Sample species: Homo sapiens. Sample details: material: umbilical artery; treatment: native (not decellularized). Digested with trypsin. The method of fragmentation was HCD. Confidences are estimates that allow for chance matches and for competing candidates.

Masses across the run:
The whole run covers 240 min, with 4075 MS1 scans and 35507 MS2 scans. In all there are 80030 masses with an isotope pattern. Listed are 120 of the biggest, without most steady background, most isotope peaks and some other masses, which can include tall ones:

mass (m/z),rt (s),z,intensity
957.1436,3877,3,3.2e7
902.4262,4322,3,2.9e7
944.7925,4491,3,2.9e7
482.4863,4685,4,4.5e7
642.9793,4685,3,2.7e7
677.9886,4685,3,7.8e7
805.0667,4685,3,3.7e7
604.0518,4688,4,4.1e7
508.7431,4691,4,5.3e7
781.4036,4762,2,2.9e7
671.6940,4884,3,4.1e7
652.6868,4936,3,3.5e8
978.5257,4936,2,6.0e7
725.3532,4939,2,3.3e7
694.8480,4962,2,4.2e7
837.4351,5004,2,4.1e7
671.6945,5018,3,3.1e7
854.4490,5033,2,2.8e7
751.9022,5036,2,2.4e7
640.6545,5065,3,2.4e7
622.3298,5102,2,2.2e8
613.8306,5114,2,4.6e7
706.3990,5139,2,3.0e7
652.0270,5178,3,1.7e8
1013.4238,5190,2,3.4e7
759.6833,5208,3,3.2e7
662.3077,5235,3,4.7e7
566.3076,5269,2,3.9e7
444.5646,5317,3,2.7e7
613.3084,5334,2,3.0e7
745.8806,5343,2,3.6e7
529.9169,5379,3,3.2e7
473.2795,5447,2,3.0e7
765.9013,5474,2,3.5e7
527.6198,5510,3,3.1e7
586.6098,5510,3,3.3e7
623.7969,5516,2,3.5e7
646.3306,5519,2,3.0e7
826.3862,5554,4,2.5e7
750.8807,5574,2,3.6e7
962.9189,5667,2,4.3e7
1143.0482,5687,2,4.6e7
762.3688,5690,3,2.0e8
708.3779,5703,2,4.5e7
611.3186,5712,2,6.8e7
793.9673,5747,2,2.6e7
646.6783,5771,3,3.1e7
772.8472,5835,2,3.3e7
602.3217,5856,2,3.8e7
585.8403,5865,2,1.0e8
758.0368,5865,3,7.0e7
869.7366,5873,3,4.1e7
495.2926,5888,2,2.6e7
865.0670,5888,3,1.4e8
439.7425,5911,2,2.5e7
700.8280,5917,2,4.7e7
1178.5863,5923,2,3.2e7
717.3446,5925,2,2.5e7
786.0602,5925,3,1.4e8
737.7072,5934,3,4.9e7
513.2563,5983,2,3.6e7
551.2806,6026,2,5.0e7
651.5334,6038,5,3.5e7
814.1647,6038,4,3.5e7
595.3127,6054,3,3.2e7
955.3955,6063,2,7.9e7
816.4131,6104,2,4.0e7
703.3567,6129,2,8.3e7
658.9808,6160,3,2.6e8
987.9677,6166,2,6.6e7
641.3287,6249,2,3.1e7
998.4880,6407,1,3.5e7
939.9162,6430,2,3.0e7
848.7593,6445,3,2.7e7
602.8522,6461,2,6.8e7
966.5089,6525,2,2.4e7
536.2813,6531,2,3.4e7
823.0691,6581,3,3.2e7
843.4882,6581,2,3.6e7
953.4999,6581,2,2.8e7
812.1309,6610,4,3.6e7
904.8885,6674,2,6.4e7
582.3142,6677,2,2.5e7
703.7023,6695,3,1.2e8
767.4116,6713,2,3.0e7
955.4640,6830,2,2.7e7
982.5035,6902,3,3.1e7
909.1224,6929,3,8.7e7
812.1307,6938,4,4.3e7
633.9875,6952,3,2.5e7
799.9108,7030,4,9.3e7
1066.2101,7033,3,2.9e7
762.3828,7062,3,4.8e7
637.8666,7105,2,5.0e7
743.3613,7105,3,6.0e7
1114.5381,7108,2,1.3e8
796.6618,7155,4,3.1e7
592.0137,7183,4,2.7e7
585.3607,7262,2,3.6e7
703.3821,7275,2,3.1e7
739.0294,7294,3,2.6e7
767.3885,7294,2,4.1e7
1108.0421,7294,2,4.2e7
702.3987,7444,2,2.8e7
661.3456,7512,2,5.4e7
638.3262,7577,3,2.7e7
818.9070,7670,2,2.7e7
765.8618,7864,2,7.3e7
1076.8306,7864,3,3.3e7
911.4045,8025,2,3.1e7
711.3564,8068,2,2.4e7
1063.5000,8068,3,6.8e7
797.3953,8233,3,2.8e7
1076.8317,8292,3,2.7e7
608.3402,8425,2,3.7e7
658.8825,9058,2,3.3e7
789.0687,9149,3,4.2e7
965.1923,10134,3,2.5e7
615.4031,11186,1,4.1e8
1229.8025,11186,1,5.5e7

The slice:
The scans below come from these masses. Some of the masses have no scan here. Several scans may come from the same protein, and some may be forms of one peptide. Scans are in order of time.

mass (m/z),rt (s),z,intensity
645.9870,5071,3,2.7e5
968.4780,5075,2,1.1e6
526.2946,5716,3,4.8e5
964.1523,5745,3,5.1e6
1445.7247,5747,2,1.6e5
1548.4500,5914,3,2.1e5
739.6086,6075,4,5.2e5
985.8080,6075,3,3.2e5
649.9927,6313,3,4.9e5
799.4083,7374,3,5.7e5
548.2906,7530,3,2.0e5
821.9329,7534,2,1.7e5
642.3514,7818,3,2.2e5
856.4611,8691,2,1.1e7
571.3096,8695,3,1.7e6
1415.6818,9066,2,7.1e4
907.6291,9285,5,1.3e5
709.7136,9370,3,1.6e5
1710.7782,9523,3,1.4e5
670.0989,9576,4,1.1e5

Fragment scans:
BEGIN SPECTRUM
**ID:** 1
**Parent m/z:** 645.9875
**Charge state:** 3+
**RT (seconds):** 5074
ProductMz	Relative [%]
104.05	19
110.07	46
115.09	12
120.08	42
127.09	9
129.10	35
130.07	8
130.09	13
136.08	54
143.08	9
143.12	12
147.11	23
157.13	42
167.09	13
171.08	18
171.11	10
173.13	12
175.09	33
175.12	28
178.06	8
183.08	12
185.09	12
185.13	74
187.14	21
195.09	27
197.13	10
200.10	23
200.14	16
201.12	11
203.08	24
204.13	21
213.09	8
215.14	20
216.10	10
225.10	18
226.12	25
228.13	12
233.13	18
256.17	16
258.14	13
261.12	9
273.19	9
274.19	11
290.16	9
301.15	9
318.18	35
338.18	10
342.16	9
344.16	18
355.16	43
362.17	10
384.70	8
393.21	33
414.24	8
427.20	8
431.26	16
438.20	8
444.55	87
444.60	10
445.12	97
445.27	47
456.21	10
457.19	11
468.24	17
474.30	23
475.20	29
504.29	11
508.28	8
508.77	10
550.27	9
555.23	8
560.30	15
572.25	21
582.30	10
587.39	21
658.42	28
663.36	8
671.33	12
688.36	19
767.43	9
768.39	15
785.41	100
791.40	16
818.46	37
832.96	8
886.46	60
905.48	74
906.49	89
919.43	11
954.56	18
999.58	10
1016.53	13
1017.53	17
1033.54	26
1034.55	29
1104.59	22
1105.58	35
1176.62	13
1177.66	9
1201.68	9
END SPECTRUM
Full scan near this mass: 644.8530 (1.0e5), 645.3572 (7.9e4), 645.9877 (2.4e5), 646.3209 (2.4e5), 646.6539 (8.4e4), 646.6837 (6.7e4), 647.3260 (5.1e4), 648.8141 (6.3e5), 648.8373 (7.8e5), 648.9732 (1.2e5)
Fragment ions: 147.11 y1, 204.13 y2, 318.18 y3, 431.26 y4, 560.30 y5, 688.36 y6, 785.41 y7, 393.21 y7(2+), 886.46 y8, 203.08 b2, 475.20 b5, 572.25 b6, 129.10 y1-H2O, 130.09 y1-NH3, 301.15 y3-NH3, 414.24 y4-NH3, 671.33 y6-NH3, 768.39 y7-NH3, 384.70 y7-NH3(2+), 457.19 b5-H2O, 175.09 a2, 344.16 internal AGTN, 355.16 internal PQE, 362.17 internal PYT, 468.24 internal PQEI, 104.05 Imm-M, 136.08 Imm-Y
Peptide candidates:
* MAGTNPYTTITPQEINGK	secure
From: Alpha-actinin-1 (ACTN1, P12814)

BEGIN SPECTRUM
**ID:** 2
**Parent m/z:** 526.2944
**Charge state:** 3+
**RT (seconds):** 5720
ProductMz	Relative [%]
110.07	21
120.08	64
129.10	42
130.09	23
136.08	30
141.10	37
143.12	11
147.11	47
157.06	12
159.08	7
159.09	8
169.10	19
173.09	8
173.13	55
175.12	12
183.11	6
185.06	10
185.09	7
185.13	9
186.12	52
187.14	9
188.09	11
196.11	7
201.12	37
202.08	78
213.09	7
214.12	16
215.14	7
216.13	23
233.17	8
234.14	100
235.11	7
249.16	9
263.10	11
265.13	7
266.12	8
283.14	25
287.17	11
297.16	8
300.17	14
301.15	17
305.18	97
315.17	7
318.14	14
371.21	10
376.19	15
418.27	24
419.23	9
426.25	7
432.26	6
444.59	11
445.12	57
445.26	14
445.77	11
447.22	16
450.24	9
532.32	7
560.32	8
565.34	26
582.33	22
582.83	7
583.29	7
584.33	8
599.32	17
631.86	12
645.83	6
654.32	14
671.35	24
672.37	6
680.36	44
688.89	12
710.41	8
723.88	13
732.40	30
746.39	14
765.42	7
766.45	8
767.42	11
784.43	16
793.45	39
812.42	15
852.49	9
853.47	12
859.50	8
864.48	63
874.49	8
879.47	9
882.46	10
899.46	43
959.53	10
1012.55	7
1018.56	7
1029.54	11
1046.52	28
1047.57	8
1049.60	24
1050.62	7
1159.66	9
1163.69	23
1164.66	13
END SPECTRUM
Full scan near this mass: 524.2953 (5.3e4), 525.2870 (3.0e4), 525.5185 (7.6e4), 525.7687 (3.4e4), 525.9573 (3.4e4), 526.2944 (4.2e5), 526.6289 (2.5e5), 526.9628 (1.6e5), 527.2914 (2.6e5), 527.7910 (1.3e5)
Fragment ions: 147.11 y1, 234.14 y2, 305.18 y3, 418.27 y4, 565.34 y5, 680.36 y6, 793.45 y7, 864.48 y8, 1049.60 y9, 582.33 y10(2+), 631.86 y11(2+), 732.40 y13(2+), 201.12 b2, 315.17 b3, 784.43 b7, 672.37 b12(2+), 129.10 y1-H2O, 130.09 y1-NH3, 216.13 y2-H2O, 723.88 y13-NH3(2+), 183.11 b2-H2O, 297.16 b3-H2O, 173.13 a2, 287.17 a3, 159.08 internal AS, 185.13 internal AL, 186.12 internal NV-CO, 202.08 internal SN, 214.12 internal NV, 235.11 internal DF-CO, 263.10 internal DF, 283.14 internal SNV-H2O, 300.17 internal NK[Carbamidomethyl], 301.15 internal SNV, 371.21 internal NK[Carbamidomethyl]A, 376.19 internal LDF, 447.22 internal ALDF, 120.08 Imm-F
Peptide candidates:
* ISNVNK[Carbamidomethyl]ALDFIASK	probable
From: Alpha-actinin-1 (ACTN1, P12814)

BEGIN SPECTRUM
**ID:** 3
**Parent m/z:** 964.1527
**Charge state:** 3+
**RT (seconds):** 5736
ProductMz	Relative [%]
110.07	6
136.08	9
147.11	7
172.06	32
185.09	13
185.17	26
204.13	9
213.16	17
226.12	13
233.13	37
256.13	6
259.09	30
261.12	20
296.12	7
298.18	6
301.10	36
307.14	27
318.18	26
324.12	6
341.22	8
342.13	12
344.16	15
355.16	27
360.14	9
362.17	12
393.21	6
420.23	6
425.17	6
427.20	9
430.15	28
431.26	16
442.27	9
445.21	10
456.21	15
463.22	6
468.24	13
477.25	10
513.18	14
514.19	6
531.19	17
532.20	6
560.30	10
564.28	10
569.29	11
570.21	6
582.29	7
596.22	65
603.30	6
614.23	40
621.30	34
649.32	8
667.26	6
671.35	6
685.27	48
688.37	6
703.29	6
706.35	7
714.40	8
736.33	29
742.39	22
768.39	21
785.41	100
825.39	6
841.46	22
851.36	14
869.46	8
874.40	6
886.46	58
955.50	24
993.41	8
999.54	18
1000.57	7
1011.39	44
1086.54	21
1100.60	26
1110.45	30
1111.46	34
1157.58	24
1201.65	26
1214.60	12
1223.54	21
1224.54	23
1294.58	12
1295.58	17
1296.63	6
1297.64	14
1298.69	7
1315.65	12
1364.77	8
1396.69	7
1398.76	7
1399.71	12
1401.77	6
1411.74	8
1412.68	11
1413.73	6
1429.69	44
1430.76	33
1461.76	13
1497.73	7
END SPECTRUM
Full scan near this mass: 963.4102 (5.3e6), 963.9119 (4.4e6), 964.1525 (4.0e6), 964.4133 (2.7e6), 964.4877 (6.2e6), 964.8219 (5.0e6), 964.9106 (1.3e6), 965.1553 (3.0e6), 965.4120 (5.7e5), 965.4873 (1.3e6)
Relative to scan 1, the neutral mass is about 954.50 Da heavier. Shared peaks include that scan's y1, y2, y3, y4, y5, y7, y7(2+) and y8. Shifted by that mass: that scan's b2 to 1157.58 (b10 here), b5 to 1429.69 (b13 here).
Fragment ions: 147.11 y1, 204.13 y2, 318.18 y3, 431.26 y4, 560.30 y5, 785.41 y7, 393.21 y7(2+), 886.46 y8, 999.54 y9, 1100.60 y10, 1201.65 y11, 1461.76 y13, 213.16 b2, 341.22 b3, 442.27 b4, 742.39 b6, 841.46 b7, 955.50 b8, 1086.54 b9, 1157.58 b10, 1214.60 b11, 1315.65 b12, 1429.69 b13, 768.39 y7-NH3, 1297.64 b12-H2O, 649.32 b12-H2O(2+), 185.17 a2, 344.16 internal AGTN, 355.16 internal PQE, 362.17 internal PYT, 456.21 internal TPQE, 463.22 internal PYTT, 468.24 internal PQEI, 110.07 Imm-H, 136.08 Imm-Y
Peptide candidates:
* IVQTYHVNMAGTNPYTTITPQEINGK	secure
From: Alpha-actinin-1 (ACTN1, P12814)

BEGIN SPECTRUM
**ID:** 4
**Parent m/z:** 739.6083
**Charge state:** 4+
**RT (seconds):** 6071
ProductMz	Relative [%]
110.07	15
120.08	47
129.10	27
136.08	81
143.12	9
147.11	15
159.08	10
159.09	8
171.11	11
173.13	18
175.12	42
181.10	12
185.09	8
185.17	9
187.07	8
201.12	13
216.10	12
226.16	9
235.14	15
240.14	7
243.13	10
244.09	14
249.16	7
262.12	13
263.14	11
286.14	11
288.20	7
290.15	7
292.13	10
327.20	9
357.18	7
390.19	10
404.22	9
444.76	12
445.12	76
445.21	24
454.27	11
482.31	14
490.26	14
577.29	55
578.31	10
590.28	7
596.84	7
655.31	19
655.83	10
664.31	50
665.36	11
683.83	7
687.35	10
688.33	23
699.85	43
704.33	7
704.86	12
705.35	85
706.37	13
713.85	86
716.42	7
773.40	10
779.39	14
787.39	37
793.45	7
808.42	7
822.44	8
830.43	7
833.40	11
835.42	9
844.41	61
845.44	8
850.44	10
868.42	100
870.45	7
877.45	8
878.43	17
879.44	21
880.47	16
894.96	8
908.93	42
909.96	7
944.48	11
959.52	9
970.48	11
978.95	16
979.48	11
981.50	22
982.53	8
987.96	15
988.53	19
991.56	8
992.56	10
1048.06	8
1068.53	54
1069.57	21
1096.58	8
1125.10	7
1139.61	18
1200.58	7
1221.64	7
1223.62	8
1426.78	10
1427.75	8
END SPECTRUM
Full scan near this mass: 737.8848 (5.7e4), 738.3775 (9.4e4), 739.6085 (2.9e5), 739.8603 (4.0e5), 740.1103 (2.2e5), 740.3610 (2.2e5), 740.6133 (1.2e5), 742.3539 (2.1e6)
Fragment ions: 175.12 y1, 290.15 y2, 490.26 y4, 577.29 y5, 705.35 y6, 868.42 y7, 981.50 y8, 1068.53 y9, 226.16 b2, 454.27 b4, 664.31 b12(2+), 713.85 b13(2+), 787.39 b14(2+), 844.41 b15(2+), 908.93 b16(2+), 987.96 b18(2+), 688.33 y6-NH3, 655.31 b12-H2O(2+), 978.95 b18-H2O(2+), 159.08 internal AS, 173.13 internal SL-CO, 201.12 internal SL, 216.10 internal QS, 235.14 internal YV-CO, 244.09 internal QD, 262.12 internal FN, 263.14 internal YV, 292.13 internal YQ, 110.07 Imm-H, 120.08 Imm-F, 136.08 Imm-Y
Peptide candidates:
* KPLDYVQDHSSGVFNEASLYQSSIDR	secure
From: Isoform 2 of Sorbin and SH3 domain-containing protein 2 (SORBS2, O94875-2) (or a close relative)

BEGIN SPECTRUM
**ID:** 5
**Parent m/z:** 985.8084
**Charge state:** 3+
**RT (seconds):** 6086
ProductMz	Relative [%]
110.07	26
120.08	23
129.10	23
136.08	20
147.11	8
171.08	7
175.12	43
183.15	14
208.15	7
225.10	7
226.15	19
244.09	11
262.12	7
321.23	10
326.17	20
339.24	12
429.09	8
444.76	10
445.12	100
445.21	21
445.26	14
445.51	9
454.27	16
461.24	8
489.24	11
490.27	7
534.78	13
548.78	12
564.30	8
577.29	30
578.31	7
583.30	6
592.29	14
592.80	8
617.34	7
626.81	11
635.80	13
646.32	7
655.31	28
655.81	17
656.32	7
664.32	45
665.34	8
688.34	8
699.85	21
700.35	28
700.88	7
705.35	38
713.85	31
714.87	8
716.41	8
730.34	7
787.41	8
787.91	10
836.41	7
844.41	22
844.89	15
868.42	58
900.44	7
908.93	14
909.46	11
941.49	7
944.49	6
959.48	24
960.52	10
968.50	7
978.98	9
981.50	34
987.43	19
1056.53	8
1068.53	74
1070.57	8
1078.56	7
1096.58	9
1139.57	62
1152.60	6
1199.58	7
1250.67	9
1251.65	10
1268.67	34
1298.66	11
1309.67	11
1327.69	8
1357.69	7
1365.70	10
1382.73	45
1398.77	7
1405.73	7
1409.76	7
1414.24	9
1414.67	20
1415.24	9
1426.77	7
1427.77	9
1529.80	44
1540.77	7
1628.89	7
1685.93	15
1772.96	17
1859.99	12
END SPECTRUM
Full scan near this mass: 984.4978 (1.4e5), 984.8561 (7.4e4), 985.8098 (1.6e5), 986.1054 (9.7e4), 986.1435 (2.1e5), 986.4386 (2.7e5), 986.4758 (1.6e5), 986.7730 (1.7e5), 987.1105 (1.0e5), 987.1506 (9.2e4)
Same neutral mass as scan 4, at another charge and at about the same time. Shared peaks include scan 4's b16(2+), y1, y4, y5, y6, y7, y8 and y9.
Fragment ions: 175.12 y1, 490.27 y4, 577.29 y5, 705.35 y6, 868.42 y7, 981.50 y8, 1068.53 y9, 1139.57 y10, 226.15 b2, 339.24 b3, 454.27 b4, 617.34 b5, 959.48 b8, 548.78 b9(2+), 592.29 b10(2+), 635.80 b11(2+), 664.32 b12(2+), 713.85 b13(2+), 844.41 b15(2+), 908.93 b16(2+), 688.34 y6-NH3, 208.15 b2-H2O, 321.23 b3-H2O, 941.49 b8-H2O, 626.81 b11-H2O(2+), 655.31 b12-H2O(2+), 655.81 b12-NH3(2+), 225.10 internal HS, 244.09 internal QD, 262.12 internal FN, 326.17 internal PLD, 110.07 Imm-H, 120.08 Imm-F, 136.08 Imm-Y
Peptide candidates:
* KPLDYVQDHSSGVFNEASLYQSSIDR	secure
From: Isoform 2 of Sorbin and SH3 domain-containing protein 2 (SORBS2, O94875-2) (or a close relative)

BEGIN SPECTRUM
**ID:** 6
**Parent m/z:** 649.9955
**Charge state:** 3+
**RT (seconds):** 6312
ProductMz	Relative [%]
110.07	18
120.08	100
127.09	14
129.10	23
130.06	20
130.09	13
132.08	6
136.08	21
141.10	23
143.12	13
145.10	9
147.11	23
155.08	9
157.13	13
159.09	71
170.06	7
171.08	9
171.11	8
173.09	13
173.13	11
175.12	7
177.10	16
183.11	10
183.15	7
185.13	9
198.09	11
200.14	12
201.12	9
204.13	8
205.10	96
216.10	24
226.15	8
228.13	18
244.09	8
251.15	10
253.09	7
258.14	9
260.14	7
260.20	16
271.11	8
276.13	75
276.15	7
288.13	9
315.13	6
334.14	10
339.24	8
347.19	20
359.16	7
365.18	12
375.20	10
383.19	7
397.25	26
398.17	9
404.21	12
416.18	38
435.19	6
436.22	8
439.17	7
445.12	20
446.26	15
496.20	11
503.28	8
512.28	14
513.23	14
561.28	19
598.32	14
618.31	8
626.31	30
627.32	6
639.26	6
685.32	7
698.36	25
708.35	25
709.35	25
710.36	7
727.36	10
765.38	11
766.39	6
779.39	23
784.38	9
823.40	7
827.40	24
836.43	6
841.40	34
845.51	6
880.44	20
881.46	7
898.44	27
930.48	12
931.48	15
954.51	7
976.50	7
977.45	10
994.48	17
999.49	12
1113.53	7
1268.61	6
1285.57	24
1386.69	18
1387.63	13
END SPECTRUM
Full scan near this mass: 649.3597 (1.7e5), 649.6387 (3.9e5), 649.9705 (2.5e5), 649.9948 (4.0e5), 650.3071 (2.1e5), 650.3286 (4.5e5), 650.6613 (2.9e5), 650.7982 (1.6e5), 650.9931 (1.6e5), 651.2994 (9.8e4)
Fragment ions: 147.11 y1, 276.15 y2, 347.19 y3, 446.26 y4, 561.28 y5, 708.35 y6, 779.39 y7, 880.44 y8, 994.48 y9, 416.18 b3, 513.23 b4, 626.31 b5, 727.36 b6, 841.40 b7, 129.10 y1-H2O, 130.09 y1-NH3, 258.14 y2-H2O, 977.45 y9-NH3, 398.17 b3-H2O, 496.20 b4-NH3, 709.35 b6-H2O, 823.40 b7-H2O, 598.32 a5, 334.14 internal AFD, 435.19 internal TAFD, 120.08 Imm-F
Peptide candidates:
* [Carbamidomethyl]-KDDPLTNLNTAFDVAEK	favoured
* K[Carbamidomethyl]DDPLTNLNTAFDVAEK	outside chance
The peaks do not settle the modification site.
From: Alpha-actinin-1 (ACTN1, P12814), if the peptide is right

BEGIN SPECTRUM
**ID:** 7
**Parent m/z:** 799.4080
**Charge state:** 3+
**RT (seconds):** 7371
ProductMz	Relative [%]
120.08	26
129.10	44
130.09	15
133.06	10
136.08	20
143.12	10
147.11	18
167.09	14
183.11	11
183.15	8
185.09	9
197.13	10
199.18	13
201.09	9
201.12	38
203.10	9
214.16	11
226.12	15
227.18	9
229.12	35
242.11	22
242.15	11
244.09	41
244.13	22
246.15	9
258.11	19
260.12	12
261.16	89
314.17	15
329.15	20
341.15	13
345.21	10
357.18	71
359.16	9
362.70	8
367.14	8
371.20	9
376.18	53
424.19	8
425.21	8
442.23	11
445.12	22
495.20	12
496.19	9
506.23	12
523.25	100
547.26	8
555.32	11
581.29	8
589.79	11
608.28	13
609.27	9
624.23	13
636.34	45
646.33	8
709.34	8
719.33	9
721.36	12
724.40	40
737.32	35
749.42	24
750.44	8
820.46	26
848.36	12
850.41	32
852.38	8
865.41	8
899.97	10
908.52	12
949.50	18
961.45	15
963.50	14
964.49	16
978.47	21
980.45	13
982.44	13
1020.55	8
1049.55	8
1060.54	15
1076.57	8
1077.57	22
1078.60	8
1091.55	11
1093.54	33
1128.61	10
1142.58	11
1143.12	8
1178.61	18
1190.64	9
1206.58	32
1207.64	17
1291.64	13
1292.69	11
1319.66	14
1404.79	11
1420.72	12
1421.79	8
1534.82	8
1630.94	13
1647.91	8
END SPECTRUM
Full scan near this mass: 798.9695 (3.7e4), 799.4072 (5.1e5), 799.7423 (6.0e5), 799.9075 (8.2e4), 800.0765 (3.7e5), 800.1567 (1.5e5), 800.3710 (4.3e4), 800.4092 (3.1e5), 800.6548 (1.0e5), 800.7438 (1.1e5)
Fragment ions: 147.11 y1, 261.16 y2, 376.18 y3, 523.25 y4, 636.34 y5, 749.42 y6, 820.46 y7, 949.50 y8, 1077.57 y9, 1190.64 y10, 229.12 b2, 357.18 b3, 1206.58 b10, 1319.66 b11, 129.10 y1-H2O, 130.09 y1-NH3, 244.13 y2-NH3, 359.16 y3-NH3, 506.23 y4-NH3, 1060.54 y9-NH3, 581.29 b5-H2O, 201.12 a2, 199.18 internal LI-CO, 201.09 internal EA, 214.16 internal QL-CO, 227.18 internal LI, 242.15 internal QL, 244.09 internal DQ, 258.11 internal QE, 314.17 internal EAL, 329.15 internal QEA, 495.20 internal GDH[Carbamidomethyl]Q, 120.08 Imm-F
Peptide candidates:
* IDQLEGDH[Carbamidomethyl]QLIQEALIFDNK	uncertain
* IDQLEGD[Carbamidomethyl]HQLIQEALIFDNK	outside chance
* IDQLE[Carbamidomethyl]GDHQLIQEALIFDNK	outside chance
The peaks do not settle the modification site.
From: Alpha-actinin-1 (ACTN1, P12814), if the peptide is right

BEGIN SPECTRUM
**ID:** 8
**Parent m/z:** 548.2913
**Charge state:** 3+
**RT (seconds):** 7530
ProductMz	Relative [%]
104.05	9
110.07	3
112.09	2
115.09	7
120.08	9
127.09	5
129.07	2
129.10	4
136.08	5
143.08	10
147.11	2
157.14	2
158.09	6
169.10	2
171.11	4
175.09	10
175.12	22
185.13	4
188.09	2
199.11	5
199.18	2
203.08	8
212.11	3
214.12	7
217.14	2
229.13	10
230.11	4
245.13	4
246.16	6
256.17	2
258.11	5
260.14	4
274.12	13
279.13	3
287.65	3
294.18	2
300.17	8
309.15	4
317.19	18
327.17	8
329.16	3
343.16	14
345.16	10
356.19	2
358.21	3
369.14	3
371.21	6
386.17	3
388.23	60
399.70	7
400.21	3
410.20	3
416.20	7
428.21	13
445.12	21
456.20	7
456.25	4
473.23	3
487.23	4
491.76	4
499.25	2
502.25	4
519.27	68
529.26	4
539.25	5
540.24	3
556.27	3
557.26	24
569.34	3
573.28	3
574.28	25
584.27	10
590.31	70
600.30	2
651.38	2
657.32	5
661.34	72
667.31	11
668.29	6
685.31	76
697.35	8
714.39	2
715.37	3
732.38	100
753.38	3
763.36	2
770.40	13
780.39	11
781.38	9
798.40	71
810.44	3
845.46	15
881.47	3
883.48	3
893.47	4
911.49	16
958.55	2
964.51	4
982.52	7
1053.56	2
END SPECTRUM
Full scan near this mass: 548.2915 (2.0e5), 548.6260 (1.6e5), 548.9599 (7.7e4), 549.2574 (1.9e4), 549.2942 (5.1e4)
Fragment ions: 175.12 y1, 246.16 y2, 317.19 y3, 388.23 y4, 519.27 y5, 260.14 y5(2+), 590.31 y6, 661.34 y7, 732.38 y8, 845.46 y9, 958.55 y10, 199.11 b2, 428.21 b4, 557.26 b5, 685.31 b6, 798.40 b7, 911.49 b8, 982.52 b9, 1053.56 b10, 158.09 y1-NH3, 229.13 y2-NH3, 300.17 y3-NH3, 371.21 y4-NH3, 502.25 y5-NH3, 573.28 y6-NH3, 410.20 b4-H2O, 539.25 b5-H2O, 667.31 b6-H2O, 668.29 b6-NH3, 780.39 b7-H2O, 781.38 b7-NH3, 893.47 b8-H2O, 964.51 b9-H2O, 171.11 a2, 529.26 a5, 657.32 a6, 770.40 a7, 883.48 a8, 143.08 internal AA, 175.09 internal AM-CO, 185.13 internal LA, 203.08 internal AM, 214.12 internal AAA, 230.11 internal TQ, 256.17 internal LAA, 258.11 internal QE, 274.12 internal AAM, 309.15 internal PTQ-H2O, 327.17 internal PTQ, 345.16 internal AAAM, 386.17 internal QEQ, 499.25 internal QEQL, 584.27 internal PTQEQ, 697.35 internal PTQEQL, 104.05 Imm-M
Peptide candidates:
* TPTQEQLLAAAMAAAR	probable
From: Adipocyte enhancer-binding protein 1 (AEBP1, Q8IUX7)

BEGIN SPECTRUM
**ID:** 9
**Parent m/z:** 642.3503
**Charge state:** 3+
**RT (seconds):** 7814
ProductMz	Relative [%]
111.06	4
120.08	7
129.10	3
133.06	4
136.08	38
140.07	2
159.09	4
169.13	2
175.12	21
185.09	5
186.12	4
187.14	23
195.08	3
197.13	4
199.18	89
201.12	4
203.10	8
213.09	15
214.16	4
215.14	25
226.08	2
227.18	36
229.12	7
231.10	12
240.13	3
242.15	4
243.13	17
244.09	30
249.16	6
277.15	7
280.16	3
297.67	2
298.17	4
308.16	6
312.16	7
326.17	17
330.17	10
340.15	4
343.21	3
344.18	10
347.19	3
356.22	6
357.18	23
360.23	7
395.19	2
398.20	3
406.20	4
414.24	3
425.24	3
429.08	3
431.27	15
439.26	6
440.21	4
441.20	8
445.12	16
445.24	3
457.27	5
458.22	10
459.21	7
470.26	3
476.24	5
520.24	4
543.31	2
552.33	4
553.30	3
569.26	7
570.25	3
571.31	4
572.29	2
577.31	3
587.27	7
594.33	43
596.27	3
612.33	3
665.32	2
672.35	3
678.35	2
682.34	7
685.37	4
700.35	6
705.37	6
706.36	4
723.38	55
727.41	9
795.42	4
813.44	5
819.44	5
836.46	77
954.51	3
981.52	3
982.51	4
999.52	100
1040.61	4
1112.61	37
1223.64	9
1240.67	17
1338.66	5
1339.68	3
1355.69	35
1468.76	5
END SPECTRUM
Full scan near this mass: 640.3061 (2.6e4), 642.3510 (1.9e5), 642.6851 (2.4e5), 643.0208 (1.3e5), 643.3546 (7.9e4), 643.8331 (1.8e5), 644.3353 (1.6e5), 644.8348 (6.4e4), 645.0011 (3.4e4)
Fragment ions: 175.12 y1, 360.23 y2, 431.27 y3, 594.33 y4, 297.67 y4(2+), 723.38 y5, 836.46 y6, 999.52 y7, 1112.61 y8, 1240.67 y9, 1355.69 y10, 678.35 y10(2+), 227.18 b2, 356.22 b3, 457.27 b4, 685.37 b6, 343.21 y2-NH3, 414.24 y3-NH3, 577.31 y4-NH3, 705.37 y5-H2O, 706.36 y5-NH3, 819.44 y6-NH3, 981.52 y7-H2O, 1223.64 y9-NH3, 612.33 y9-NH3(2+), 1338.66 y10-NH3, 439.26 b4-H2O, 552.33 b5-H2O, 795.42 b7-H2O, 199.18 a2, 187.14 internal TI-CO, 197.13 internal TI-H2O, 201.12 internal ID-CO, 203.10 internal ET-CO, 213.09 internal ET-H2O, 214.16 internal QL-CO, 215.14 internal TI, 229.12 internal ID, 231.10 internal ET, 242.15 internal QL, 243.13 internal LE, 244.09 internal DQ, 249.16 internal LY-CO, 277.15 internal LY, 312.16 internal TID-H2O, 326.17 internal LET-H2O, 330.17 internal TID, 344.18 internal LET, 357.18 internal IDQ, 406.20 internal YLE, 458.22 internal TIDQ, 459.21 internal ETID, 470.26 internal IDQL, 520.24 internal DQLY, 569.26 internal YLEY, 136.08 Imm-Y
Peptide candidates:
* LLETIDQLYLEYAK[Carbamidomethyl]R	probable
From: Alpha-actinin-1 (ACTN1, P12814)

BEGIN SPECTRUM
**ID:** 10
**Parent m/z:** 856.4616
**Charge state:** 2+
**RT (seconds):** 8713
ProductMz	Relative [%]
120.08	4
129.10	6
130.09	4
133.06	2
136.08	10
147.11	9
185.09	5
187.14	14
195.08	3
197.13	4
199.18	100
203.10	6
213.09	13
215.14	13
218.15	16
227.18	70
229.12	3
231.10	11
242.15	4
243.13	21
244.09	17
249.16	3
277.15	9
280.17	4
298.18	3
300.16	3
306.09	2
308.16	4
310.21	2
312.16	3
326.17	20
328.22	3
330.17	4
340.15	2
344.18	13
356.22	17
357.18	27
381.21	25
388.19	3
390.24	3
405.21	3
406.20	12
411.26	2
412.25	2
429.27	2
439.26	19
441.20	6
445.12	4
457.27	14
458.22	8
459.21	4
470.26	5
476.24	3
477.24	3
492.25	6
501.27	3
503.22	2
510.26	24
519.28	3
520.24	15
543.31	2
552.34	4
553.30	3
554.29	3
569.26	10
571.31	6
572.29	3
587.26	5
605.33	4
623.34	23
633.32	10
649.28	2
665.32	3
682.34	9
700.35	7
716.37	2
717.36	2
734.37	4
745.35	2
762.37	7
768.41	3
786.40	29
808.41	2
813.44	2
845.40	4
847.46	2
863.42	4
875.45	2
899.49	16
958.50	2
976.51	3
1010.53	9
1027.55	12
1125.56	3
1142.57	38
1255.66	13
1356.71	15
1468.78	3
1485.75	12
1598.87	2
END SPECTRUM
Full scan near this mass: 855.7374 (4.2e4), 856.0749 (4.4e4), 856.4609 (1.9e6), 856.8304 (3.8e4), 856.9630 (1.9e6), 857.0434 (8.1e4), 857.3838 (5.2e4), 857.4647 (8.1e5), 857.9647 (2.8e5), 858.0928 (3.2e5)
Against scan 9, this peptide measures about 213.12 Da lighter. Recurring here: that scan's b2, b3 and b4. Shifted by that mass: scan 9's y2 to 147.11 (y1 here), y3 to 218.15 (y2 here), y4 to 381.21 (y3 here), y5 to 510.26 (y4 here), y6 to 623.34 (y5 here).
Fragment ions: 147.11 y1, 218.15 y2, 381.21 y3, 510.26 y4, 623.34 y5, 786.40 y6, 899.49 y7, 1027.55 y8, 1142.57 y9, 1255.66 y10, 1356.71 y11, 1485.75 y12, 227.18 b2, 356.22 b3, 457.27 b4, 813.44 b7, 129.10 y1-H2O, 130.09 y1-NH3, 492.25 y4-H2O, 605.33 y5-H2O, 1010.53 y8-NH3, 1125.56 y9-NH3, 734.37 y12-H2O(2+), 439.26 b4-H2O, 552.34 b5-H2O, 199.18 a2, 328.22 a3, 429.27 a4, 847.46 precursor-H2O(2+), 187.14 internal TI-CO, 197.13 internal TI-H2O, 203.10 internal ET-CO, 213.09 internal ET-H2O, 215.14 internal TI, 229.12 internal ID, 231.10 internal ET, 242.15 internal QL, 243.13 internal LE, 244.09 internal DQ, 249.16 internal LY-CO, 277.15 internal LY, 312.16 internal TID-H2O, 326.17 internal LET-H2O, 330.17 internal TID, 344.18 internal LET, 357.18 internal IDQ, 388.19 internal YLE-H2O, 390.24 internal LYL, 405.21 internal QLY, 406.20 internal YLE, 458.22 internal TIDQ, 470.26 internal IDQL, 477.24 internal LEYA, 519.28 internal LYLE, 520.24 internal DQLY, 569.26 internal YLEY, 136.08 Imm-Y
Peptide candidates:
* LLETIDQLYLEYAK	secure
From: Alpha-actinin-1 (ACTN1, P12814)

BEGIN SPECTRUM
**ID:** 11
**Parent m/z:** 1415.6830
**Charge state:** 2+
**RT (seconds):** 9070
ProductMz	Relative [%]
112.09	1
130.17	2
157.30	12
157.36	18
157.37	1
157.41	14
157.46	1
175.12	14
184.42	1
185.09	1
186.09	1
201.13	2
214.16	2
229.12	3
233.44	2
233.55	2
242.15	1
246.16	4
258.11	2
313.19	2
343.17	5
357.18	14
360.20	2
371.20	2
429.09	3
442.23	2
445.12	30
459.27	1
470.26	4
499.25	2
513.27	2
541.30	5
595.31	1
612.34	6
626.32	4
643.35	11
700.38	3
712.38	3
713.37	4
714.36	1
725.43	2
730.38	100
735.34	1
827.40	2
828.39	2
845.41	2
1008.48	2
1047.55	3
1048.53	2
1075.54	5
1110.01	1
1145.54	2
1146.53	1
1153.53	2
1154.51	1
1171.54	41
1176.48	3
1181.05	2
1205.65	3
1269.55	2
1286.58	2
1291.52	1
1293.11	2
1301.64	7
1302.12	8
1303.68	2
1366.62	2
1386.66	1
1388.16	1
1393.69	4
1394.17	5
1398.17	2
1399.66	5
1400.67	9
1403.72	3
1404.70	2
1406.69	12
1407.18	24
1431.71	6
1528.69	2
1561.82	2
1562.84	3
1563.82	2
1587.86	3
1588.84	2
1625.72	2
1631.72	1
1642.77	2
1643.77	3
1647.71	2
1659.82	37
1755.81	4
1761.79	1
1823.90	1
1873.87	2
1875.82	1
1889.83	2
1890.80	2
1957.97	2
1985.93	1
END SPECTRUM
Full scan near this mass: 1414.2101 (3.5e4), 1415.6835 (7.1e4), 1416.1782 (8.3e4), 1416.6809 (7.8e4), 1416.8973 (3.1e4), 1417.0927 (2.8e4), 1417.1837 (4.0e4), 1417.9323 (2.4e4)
Fragment ions: 175.12 y1, 246.16 y2, 360.20 y3, 459.27 y4, 643.35 y6, 730.38 y7, 845.41 y8, 1008.48 y9, 1171.54 y10, 1286.58 y11, 1399.66 y12, 1528.69 y13, 1755.81 y15, 1110.01 y19(2+), 1145.54 y20(2+), 1181.05 y21(2+), 1301.64 y23(2+), 229.12 b2, 357.18 b3, 470.26 b4, 541.30 b5, 612.34 b6, 725.43 b7, 1075.54 b10, 1431.71 b13, 1659.82 b15, 1985.93 b17, 343.17 y3-NH3, 442.23 y4-NH3, 626.32 y6-NH3, 712.38 y7-H2O, 713.37 y7-NH3, 827.40 y8-H2O, 828.39 y8-NH3, 1153.53 y10-H2O, 1154.51 y10-NH3, 1269.55 y11-NH3, 1625.72 y14-NH3, 1889.83 y16-NH3, 1293.11 y23-NH3(2+), 595.31 b6-NH3, 1642.77 b15-NH3, 201.13 a2, 1047.55 a10, 1403.72 a13, 1957.97 a17, 1406.69 precursor-H2O(2+), 1407.18 precursor-NH3(2+), 313.19 internal QIA, 371.20 internal EQI, 1643.77 b15-NH3 iso1
Peptide candidates:
* VEQIAAIAQELNELDYYDSPSVNAR plus a sodium ion in place of a proton (+21.982 Da), site not determined	probable
From: Alpha-actinin-1 (ACTN1, P12814)

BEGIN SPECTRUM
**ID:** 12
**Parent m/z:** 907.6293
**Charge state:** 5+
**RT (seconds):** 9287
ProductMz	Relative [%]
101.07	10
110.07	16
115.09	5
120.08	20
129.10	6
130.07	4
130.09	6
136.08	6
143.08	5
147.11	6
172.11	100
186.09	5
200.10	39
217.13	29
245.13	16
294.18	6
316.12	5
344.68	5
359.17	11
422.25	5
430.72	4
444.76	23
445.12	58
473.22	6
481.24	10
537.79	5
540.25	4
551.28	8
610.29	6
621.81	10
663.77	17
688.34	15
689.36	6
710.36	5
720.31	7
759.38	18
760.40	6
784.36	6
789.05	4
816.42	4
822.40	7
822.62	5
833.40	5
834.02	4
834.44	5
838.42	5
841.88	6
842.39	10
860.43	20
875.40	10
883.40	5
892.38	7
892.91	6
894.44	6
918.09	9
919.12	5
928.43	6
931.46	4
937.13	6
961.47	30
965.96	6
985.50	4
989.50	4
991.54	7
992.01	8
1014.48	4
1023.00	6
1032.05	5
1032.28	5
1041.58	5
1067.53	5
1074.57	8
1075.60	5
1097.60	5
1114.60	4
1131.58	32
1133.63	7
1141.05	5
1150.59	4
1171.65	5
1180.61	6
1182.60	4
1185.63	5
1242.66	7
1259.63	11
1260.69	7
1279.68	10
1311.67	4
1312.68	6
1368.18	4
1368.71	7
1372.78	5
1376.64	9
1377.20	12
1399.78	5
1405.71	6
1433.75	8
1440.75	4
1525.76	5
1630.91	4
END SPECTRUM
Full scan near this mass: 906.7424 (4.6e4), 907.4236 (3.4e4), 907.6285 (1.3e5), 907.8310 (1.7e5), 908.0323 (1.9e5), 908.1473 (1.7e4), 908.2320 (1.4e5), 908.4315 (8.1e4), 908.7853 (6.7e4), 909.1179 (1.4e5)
Fragment ions: 147.11 y1, 294.18 y2, 422.25 y3, 551.28 y4, 688.34 y5, 344.68 y5(2+), 759.38 y6, 860.43 y7, 430.72 y7(2+), 961.47 y8, 481.24 y8(2+), 1074.57 y9, 537.79 y9(2+), 1131.58 y10, 1259.63 y11, 1097.60 y19(2+), 129.10 y1-H2O, 130.09 y1-NH3, 621.81 y11-NH3(2+), 1032.05 y18-H2O(2+), 359.17 internal PFN, 473.22 internal TIEE, 101.07 Imm-Q, 110.07 Imm-H, 120.08 Imm-F
Peptide candidates:
* RAAPFNNWM[Oxidation]EGAMEDLQDTFIVHTIEEIQGLTTAHEQFK	uncertain
* RAAPFNNWMEGAM[Oxidation]EDLQDTFIVHTIEEIQGLTTAHEQFK	outside chance
The peaks do not settle the modification site.
From: Alpha-actinin-1 (ACTN1, P12814)

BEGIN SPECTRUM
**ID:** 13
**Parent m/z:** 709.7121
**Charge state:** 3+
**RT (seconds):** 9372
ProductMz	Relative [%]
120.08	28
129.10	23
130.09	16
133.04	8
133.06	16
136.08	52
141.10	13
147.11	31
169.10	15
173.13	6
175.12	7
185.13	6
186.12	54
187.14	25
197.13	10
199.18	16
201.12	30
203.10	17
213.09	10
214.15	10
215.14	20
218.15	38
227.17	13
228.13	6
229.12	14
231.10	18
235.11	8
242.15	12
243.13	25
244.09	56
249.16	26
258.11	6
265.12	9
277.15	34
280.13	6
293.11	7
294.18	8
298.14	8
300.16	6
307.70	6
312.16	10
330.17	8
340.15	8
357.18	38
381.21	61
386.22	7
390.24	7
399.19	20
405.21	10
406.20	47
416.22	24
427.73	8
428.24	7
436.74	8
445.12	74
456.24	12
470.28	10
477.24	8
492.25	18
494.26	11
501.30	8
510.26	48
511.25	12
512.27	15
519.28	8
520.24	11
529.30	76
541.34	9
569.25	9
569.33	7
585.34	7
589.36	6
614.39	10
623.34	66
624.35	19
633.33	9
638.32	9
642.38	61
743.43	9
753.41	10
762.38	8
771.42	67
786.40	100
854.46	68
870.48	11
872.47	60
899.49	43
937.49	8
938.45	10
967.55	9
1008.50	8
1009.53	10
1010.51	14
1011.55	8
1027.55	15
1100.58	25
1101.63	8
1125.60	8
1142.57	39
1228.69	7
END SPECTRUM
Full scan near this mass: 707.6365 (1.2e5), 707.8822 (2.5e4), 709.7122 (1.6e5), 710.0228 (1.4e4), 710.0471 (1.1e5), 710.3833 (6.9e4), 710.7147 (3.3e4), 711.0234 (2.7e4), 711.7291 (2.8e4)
Compared with scan 10, the neutral mass is about 415.21 Da heavier. The peaks in common include scan 10's y2, y3, y4, y5, y6, y7, y8 and y9. Moved by the same mass: scan 10's b2 to 642.38 (b5 here), b3 to 771.42 (b6 here), b4 to 872.47 (b7 here).
Fragment ions: 147.11 y1, 218.15 y2, 381.21 y3, 510.26 y4, 623.34 y5, 786.40 y6, 899.49 y7, 1027.55 y8, 1142.57 y9, 231.10 b2, 416.22 b3, 529.30 b4, 642.38 b5, 771.42 b6, 386.22 b6(2+), 872.47 b7, 436.74 b7(2+), 1100.58 b9, 129.10 y1-H2O, 130.09 y1-NH3, 201.12 y2-NH3, 492.25 y4-H2O, 1009.53 y8-H2O, 1010.51 y8-NH3, 213.09 b2-H2O, 399.19 b3-NH3, 512.27 b4-NH3, 753.41 b6-H2O, 854.46 b7-H2O, 427.73 b7-H2O(2+), 967.55 b8-H2O, 203.10 a2, 501.30 a4, 614.39 a5, 743.43 a6, 187.14 internal TI-CO, 197.13 internal TI-H2O, 199.18 internal LL-CO, 214.15 internal QL-CO, 215.14 internal TI, 227.17 internal LL, 229.12 internal ID, 235.11 internal YA, 242.15 internal QL, 243.13 internal LE, 244.09 internal DQ, 249.16 internal LY-CO, 265.12 internal EY-CO, 277.15 internal LY, 293.11 internal EY, 312.16 internal TID-H2O, 330.17 internal TID, 357.18 internal IDQ, 390.24 internal LYL, 405.21 internal QLY, 406.20 internal YLE, 477.24 internal LEYA, 519.28 internal LYLE, 136.08 Imm-Y
Peptide candidates:
* TEK[Carbamidomethyl]LLETIDQLYLEYAK	favoured
From: Alpha-actinin-1 (ACTN1, P12814), if the peptide is right

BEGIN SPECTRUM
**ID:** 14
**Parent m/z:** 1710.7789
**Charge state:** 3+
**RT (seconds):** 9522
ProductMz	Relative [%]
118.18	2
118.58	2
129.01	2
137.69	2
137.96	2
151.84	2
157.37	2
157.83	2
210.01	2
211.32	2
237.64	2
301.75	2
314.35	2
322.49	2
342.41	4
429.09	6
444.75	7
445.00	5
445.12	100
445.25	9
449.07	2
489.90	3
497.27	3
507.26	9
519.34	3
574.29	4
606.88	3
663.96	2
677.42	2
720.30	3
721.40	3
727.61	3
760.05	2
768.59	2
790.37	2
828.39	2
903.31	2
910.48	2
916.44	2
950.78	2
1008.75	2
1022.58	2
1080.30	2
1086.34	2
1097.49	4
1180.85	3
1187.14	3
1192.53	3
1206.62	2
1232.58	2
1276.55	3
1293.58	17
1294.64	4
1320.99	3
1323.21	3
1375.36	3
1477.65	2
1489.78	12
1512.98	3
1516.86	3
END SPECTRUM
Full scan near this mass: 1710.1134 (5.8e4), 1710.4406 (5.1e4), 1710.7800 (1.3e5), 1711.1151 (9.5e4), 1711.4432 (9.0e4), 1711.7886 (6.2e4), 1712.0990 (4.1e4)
Fragment ions: -
Peptide candidates: none found

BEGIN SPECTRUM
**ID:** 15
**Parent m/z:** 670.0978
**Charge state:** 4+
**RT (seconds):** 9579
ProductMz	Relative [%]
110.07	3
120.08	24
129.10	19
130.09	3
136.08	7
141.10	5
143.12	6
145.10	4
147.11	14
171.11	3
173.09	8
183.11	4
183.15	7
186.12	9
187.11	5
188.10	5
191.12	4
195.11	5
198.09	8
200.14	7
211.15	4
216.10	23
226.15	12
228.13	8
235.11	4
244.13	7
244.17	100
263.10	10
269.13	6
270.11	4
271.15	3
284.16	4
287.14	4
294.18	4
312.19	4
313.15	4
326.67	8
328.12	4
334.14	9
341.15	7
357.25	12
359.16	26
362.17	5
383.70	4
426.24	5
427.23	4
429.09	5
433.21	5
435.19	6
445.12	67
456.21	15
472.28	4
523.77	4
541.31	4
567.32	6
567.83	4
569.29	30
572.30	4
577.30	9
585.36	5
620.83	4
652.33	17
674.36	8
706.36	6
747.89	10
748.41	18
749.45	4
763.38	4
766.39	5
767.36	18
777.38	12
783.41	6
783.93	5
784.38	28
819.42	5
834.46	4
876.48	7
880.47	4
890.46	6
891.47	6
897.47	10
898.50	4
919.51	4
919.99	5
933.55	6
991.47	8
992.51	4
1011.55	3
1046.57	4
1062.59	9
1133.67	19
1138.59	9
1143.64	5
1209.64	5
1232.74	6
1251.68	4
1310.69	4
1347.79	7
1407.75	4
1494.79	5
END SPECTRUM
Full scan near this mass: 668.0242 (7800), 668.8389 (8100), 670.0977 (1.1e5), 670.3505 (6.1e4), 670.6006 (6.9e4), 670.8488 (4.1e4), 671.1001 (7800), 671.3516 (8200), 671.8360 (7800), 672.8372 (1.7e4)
Fragment ions: 147.11 y1, 244.17 y2, 357.25 y3, 472.28 y4, 585.36 y5, 933.55 y7, 1062.59 y8, 567.32 y9(2+), 674.36 y11(2+), 1494.79 y12, 747.89 y12(2+), 783.41 y13(2+), 244.13 b2, 359.16 b3, 456.21 b4, 569.29 b5, 784.38 b7, 897.47 b8, 129.10 y1-H2O, 130.09 y1-NH3, 226.15 y2-H2O, 341.15 b3-H2O, 652.33 b6-H2O, 326.67 b6-H2O(2+), 767.36 b7-NH3, 383.70 b7-H2O(2+), 143.12 internal VA-CO, 145.10 internal TA-CO, 171.11 internal VA, 173.09 internal TA, 183.15 internal PL-CO, 188.10 internal TN-CO, 198.09 internal TN-H2O, 200.14 internal NL-CO, 211.15 internal PL, 216.10 internal TN, 228.13 internal NL, 235.11 internal FD-CO, 263.10 internal FD, 294.18 internal PLT-H2O, 312.19 internal PLT, 334.14 internal AFD, 362.17 internal FDV, 433.21 internal AFDV, 435.19 internal TAFD, 577.30 internal K[Carbamidomethyl]YLD, 120.08 Imm-F, 136.08 Imm-Y
Peptide candidates:
* KDDPLTNLNTAFDVAEK[Carbamidomethyl]YLDIPK	favoured
From: Alpha-actinin-1 (ACTN1, P12814), if the peptide is right

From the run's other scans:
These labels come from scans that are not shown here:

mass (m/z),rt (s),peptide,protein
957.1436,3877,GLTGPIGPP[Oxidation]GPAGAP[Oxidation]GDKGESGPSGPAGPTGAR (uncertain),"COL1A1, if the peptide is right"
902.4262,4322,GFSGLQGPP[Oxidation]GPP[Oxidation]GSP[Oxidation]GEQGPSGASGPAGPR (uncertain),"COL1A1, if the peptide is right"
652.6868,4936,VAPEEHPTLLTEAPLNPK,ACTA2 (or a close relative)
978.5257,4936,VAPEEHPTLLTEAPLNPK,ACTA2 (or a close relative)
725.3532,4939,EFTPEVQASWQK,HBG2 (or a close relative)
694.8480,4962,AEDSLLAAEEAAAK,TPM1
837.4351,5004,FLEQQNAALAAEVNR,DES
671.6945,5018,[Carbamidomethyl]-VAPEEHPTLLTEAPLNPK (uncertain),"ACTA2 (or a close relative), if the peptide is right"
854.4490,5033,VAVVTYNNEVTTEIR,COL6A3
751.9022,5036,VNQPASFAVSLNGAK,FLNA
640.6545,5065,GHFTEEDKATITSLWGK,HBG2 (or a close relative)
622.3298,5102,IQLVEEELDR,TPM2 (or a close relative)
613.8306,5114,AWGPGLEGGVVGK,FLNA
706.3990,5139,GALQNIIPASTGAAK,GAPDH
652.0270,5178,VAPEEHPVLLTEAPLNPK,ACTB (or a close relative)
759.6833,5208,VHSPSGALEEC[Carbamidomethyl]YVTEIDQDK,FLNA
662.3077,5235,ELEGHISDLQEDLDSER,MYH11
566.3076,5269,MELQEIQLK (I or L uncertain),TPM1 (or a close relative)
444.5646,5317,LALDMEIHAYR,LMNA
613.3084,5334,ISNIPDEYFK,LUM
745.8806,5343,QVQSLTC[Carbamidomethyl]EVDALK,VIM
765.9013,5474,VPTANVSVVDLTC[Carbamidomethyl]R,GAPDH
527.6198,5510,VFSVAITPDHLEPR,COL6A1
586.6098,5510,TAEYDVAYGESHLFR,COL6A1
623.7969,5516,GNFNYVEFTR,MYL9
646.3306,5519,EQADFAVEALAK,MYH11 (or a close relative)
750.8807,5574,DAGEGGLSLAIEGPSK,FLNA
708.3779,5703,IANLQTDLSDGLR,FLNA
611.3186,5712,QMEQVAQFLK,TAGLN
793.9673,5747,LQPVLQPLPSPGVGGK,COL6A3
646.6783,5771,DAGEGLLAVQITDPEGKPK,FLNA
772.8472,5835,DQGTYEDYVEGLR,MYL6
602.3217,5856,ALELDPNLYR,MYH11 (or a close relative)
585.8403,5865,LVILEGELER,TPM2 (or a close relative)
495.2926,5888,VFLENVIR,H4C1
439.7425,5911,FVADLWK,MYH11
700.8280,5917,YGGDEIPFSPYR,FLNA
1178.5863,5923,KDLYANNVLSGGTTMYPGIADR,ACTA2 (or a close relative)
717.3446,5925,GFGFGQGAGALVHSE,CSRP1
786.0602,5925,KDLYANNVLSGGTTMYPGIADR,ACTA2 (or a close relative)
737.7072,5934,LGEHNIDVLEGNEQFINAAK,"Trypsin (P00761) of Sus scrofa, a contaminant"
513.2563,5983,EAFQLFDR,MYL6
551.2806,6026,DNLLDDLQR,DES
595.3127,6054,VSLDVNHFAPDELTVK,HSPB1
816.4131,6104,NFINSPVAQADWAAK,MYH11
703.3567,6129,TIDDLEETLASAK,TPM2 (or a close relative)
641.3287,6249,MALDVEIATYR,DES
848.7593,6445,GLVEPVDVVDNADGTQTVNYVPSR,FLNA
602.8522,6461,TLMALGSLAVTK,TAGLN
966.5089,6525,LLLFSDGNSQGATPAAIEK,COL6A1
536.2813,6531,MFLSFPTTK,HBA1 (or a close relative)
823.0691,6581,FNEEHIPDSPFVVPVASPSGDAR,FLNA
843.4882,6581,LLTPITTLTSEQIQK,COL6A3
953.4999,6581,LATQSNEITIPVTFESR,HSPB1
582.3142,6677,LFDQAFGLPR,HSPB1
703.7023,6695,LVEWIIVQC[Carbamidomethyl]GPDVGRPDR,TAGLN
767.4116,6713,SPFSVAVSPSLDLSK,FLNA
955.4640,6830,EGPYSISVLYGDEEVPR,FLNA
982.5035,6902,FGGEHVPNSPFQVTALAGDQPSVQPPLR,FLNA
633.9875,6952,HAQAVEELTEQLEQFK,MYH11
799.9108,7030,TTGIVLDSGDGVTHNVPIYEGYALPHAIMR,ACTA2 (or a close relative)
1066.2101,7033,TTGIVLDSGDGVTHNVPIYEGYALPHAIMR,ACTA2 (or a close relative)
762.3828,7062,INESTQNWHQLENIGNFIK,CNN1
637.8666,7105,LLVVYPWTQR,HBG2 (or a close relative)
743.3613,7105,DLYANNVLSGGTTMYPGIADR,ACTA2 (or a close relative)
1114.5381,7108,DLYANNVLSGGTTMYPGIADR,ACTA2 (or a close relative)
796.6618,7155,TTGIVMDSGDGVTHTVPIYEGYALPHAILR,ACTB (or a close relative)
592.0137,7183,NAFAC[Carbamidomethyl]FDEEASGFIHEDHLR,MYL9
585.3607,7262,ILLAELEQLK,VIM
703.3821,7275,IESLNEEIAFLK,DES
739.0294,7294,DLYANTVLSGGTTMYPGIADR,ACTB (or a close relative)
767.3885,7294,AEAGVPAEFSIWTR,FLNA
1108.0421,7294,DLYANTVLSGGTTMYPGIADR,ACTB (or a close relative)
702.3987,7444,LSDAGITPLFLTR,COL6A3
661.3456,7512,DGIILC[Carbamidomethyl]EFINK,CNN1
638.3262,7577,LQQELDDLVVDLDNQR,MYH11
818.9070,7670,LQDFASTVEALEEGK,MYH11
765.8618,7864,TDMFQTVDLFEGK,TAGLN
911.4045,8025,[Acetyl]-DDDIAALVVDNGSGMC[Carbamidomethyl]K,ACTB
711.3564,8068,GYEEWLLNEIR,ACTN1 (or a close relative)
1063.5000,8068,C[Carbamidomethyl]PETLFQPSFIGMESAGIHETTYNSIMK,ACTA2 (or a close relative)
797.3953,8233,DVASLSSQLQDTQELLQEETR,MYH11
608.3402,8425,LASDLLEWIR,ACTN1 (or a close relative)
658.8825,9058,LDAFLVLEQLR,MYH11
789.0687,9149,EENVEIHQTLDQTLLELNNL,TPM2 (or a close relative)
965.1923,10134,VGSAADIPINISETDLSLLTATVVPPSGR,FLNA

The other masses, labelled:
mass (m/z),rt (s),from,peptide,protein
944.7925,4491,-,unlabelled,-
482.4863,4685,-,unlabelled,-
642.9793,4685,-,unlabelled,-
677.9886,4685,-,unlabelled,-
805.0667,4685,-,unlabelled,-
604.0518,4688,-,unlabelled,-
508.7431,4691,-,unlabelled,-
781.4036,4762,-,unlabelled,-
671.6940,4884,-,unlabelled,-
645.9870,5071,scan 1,MAGTNPYTTITPQEINGK,ACTN1
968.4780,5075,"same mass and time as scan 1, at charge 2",MAGTNPYTTITPQEINGK,ACTN1
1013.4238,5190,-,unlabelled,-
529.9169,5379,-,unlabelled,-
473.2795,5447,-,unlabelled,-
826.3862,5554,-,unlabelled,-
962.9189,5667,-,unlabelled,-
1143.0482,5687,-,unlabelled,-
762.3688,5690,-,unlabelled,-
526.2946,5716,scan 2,ISNVNK[Carbamidomethyl]ALDFIASK,ACTN1
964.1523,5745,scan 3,IVQTYHVNMAGTNPYTTITPQEINGK,ACTN1
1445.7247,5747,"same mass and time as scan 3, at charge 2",IVQTYHVNMAGTNPYTTITPQEINGK,ACTN1
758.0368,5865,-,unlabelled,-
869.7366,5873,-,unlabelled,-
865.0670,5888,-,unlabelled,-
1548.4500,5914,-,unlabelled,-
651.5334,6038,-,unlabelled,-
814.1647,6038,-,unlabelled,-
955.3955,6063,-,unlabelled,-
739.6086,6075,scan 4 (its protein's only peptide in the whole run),KPLDYVQDHSSGVFNEASLYQSSIDR,SORBS2 (or a close relative) (rests on one peptide)
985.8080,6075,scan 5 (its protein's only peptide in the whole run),KPLDYVQDHSSGVFNEASLYQSSIDR,SORBS2 (or a close relative) (rests on one peptide)
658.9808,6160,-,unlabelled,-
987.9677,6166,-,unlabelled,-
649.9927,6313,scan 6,[Carbamidomethyl]-KDDPLTNLNTAFDVAEK (uncertain),"ACTN1, if the peptide is right"
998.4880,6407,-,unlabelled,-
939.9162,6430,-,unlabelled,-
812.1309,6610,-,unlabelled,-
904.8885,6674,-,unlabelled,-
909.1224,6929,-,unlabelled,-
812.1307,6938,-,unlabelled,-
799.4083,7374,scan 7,IDQLEGDH[Carbamidomethyl]QLIQEALIFDNK (uncertain),"ACTN1, if the peptide is right"
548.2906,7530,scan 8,TPTQEQLLAAAMAAAR,AEBP1
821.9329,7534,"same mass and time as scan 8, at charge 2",TPTQEQLLAAAMAAAR,AEBP1
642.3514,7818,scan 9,LLETIDQLYLEYAK[Carbamidomethyl]R,ACTN1
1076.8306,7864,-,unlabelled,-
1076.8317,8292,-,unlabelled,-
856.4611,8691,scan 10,LLETIDQLYLEYAK,ACTN1
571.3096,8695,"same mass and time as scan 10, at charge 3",LLETIDQLYLEYAK,ACTN1
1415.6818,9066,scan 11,"VEQIAAIAQELNELDYYDSPSVNAR, carrying a sodium ion in place of a proton (+21.982 Da) at an undetermined site",ACTN1
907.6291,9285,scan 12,RAAPFNNWM[Oxidation]EGAMEDLQDTFIVHTIEEIQGLTTAHEQFK (site uncertain),ACTN1
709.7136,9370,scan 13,TEK[Carbamidomethyl]LLETIDQLYLEYAK (uncertain),"ACTN1, if the peptide is right"
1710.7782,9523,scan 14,unlabelled,-
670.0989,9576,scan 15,KDDPLTNLNTAFDVAEK[Carbamidomethyl]YLDIPK (uncertain),"ACTN1, if the peptide is right"
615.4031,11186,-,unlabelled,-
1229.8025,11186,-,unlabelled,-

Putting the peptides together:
- Scans 1, 2, 3, 9, 10, 11 and 12: 7 peptides of Alpha-actinin-1 (ACTN1, P12814). These scans cover residues 90-103, 451-475, 503-555 and 578-603 of its 892 residues. Scans 6, 7, 13 and 15 may belong here too.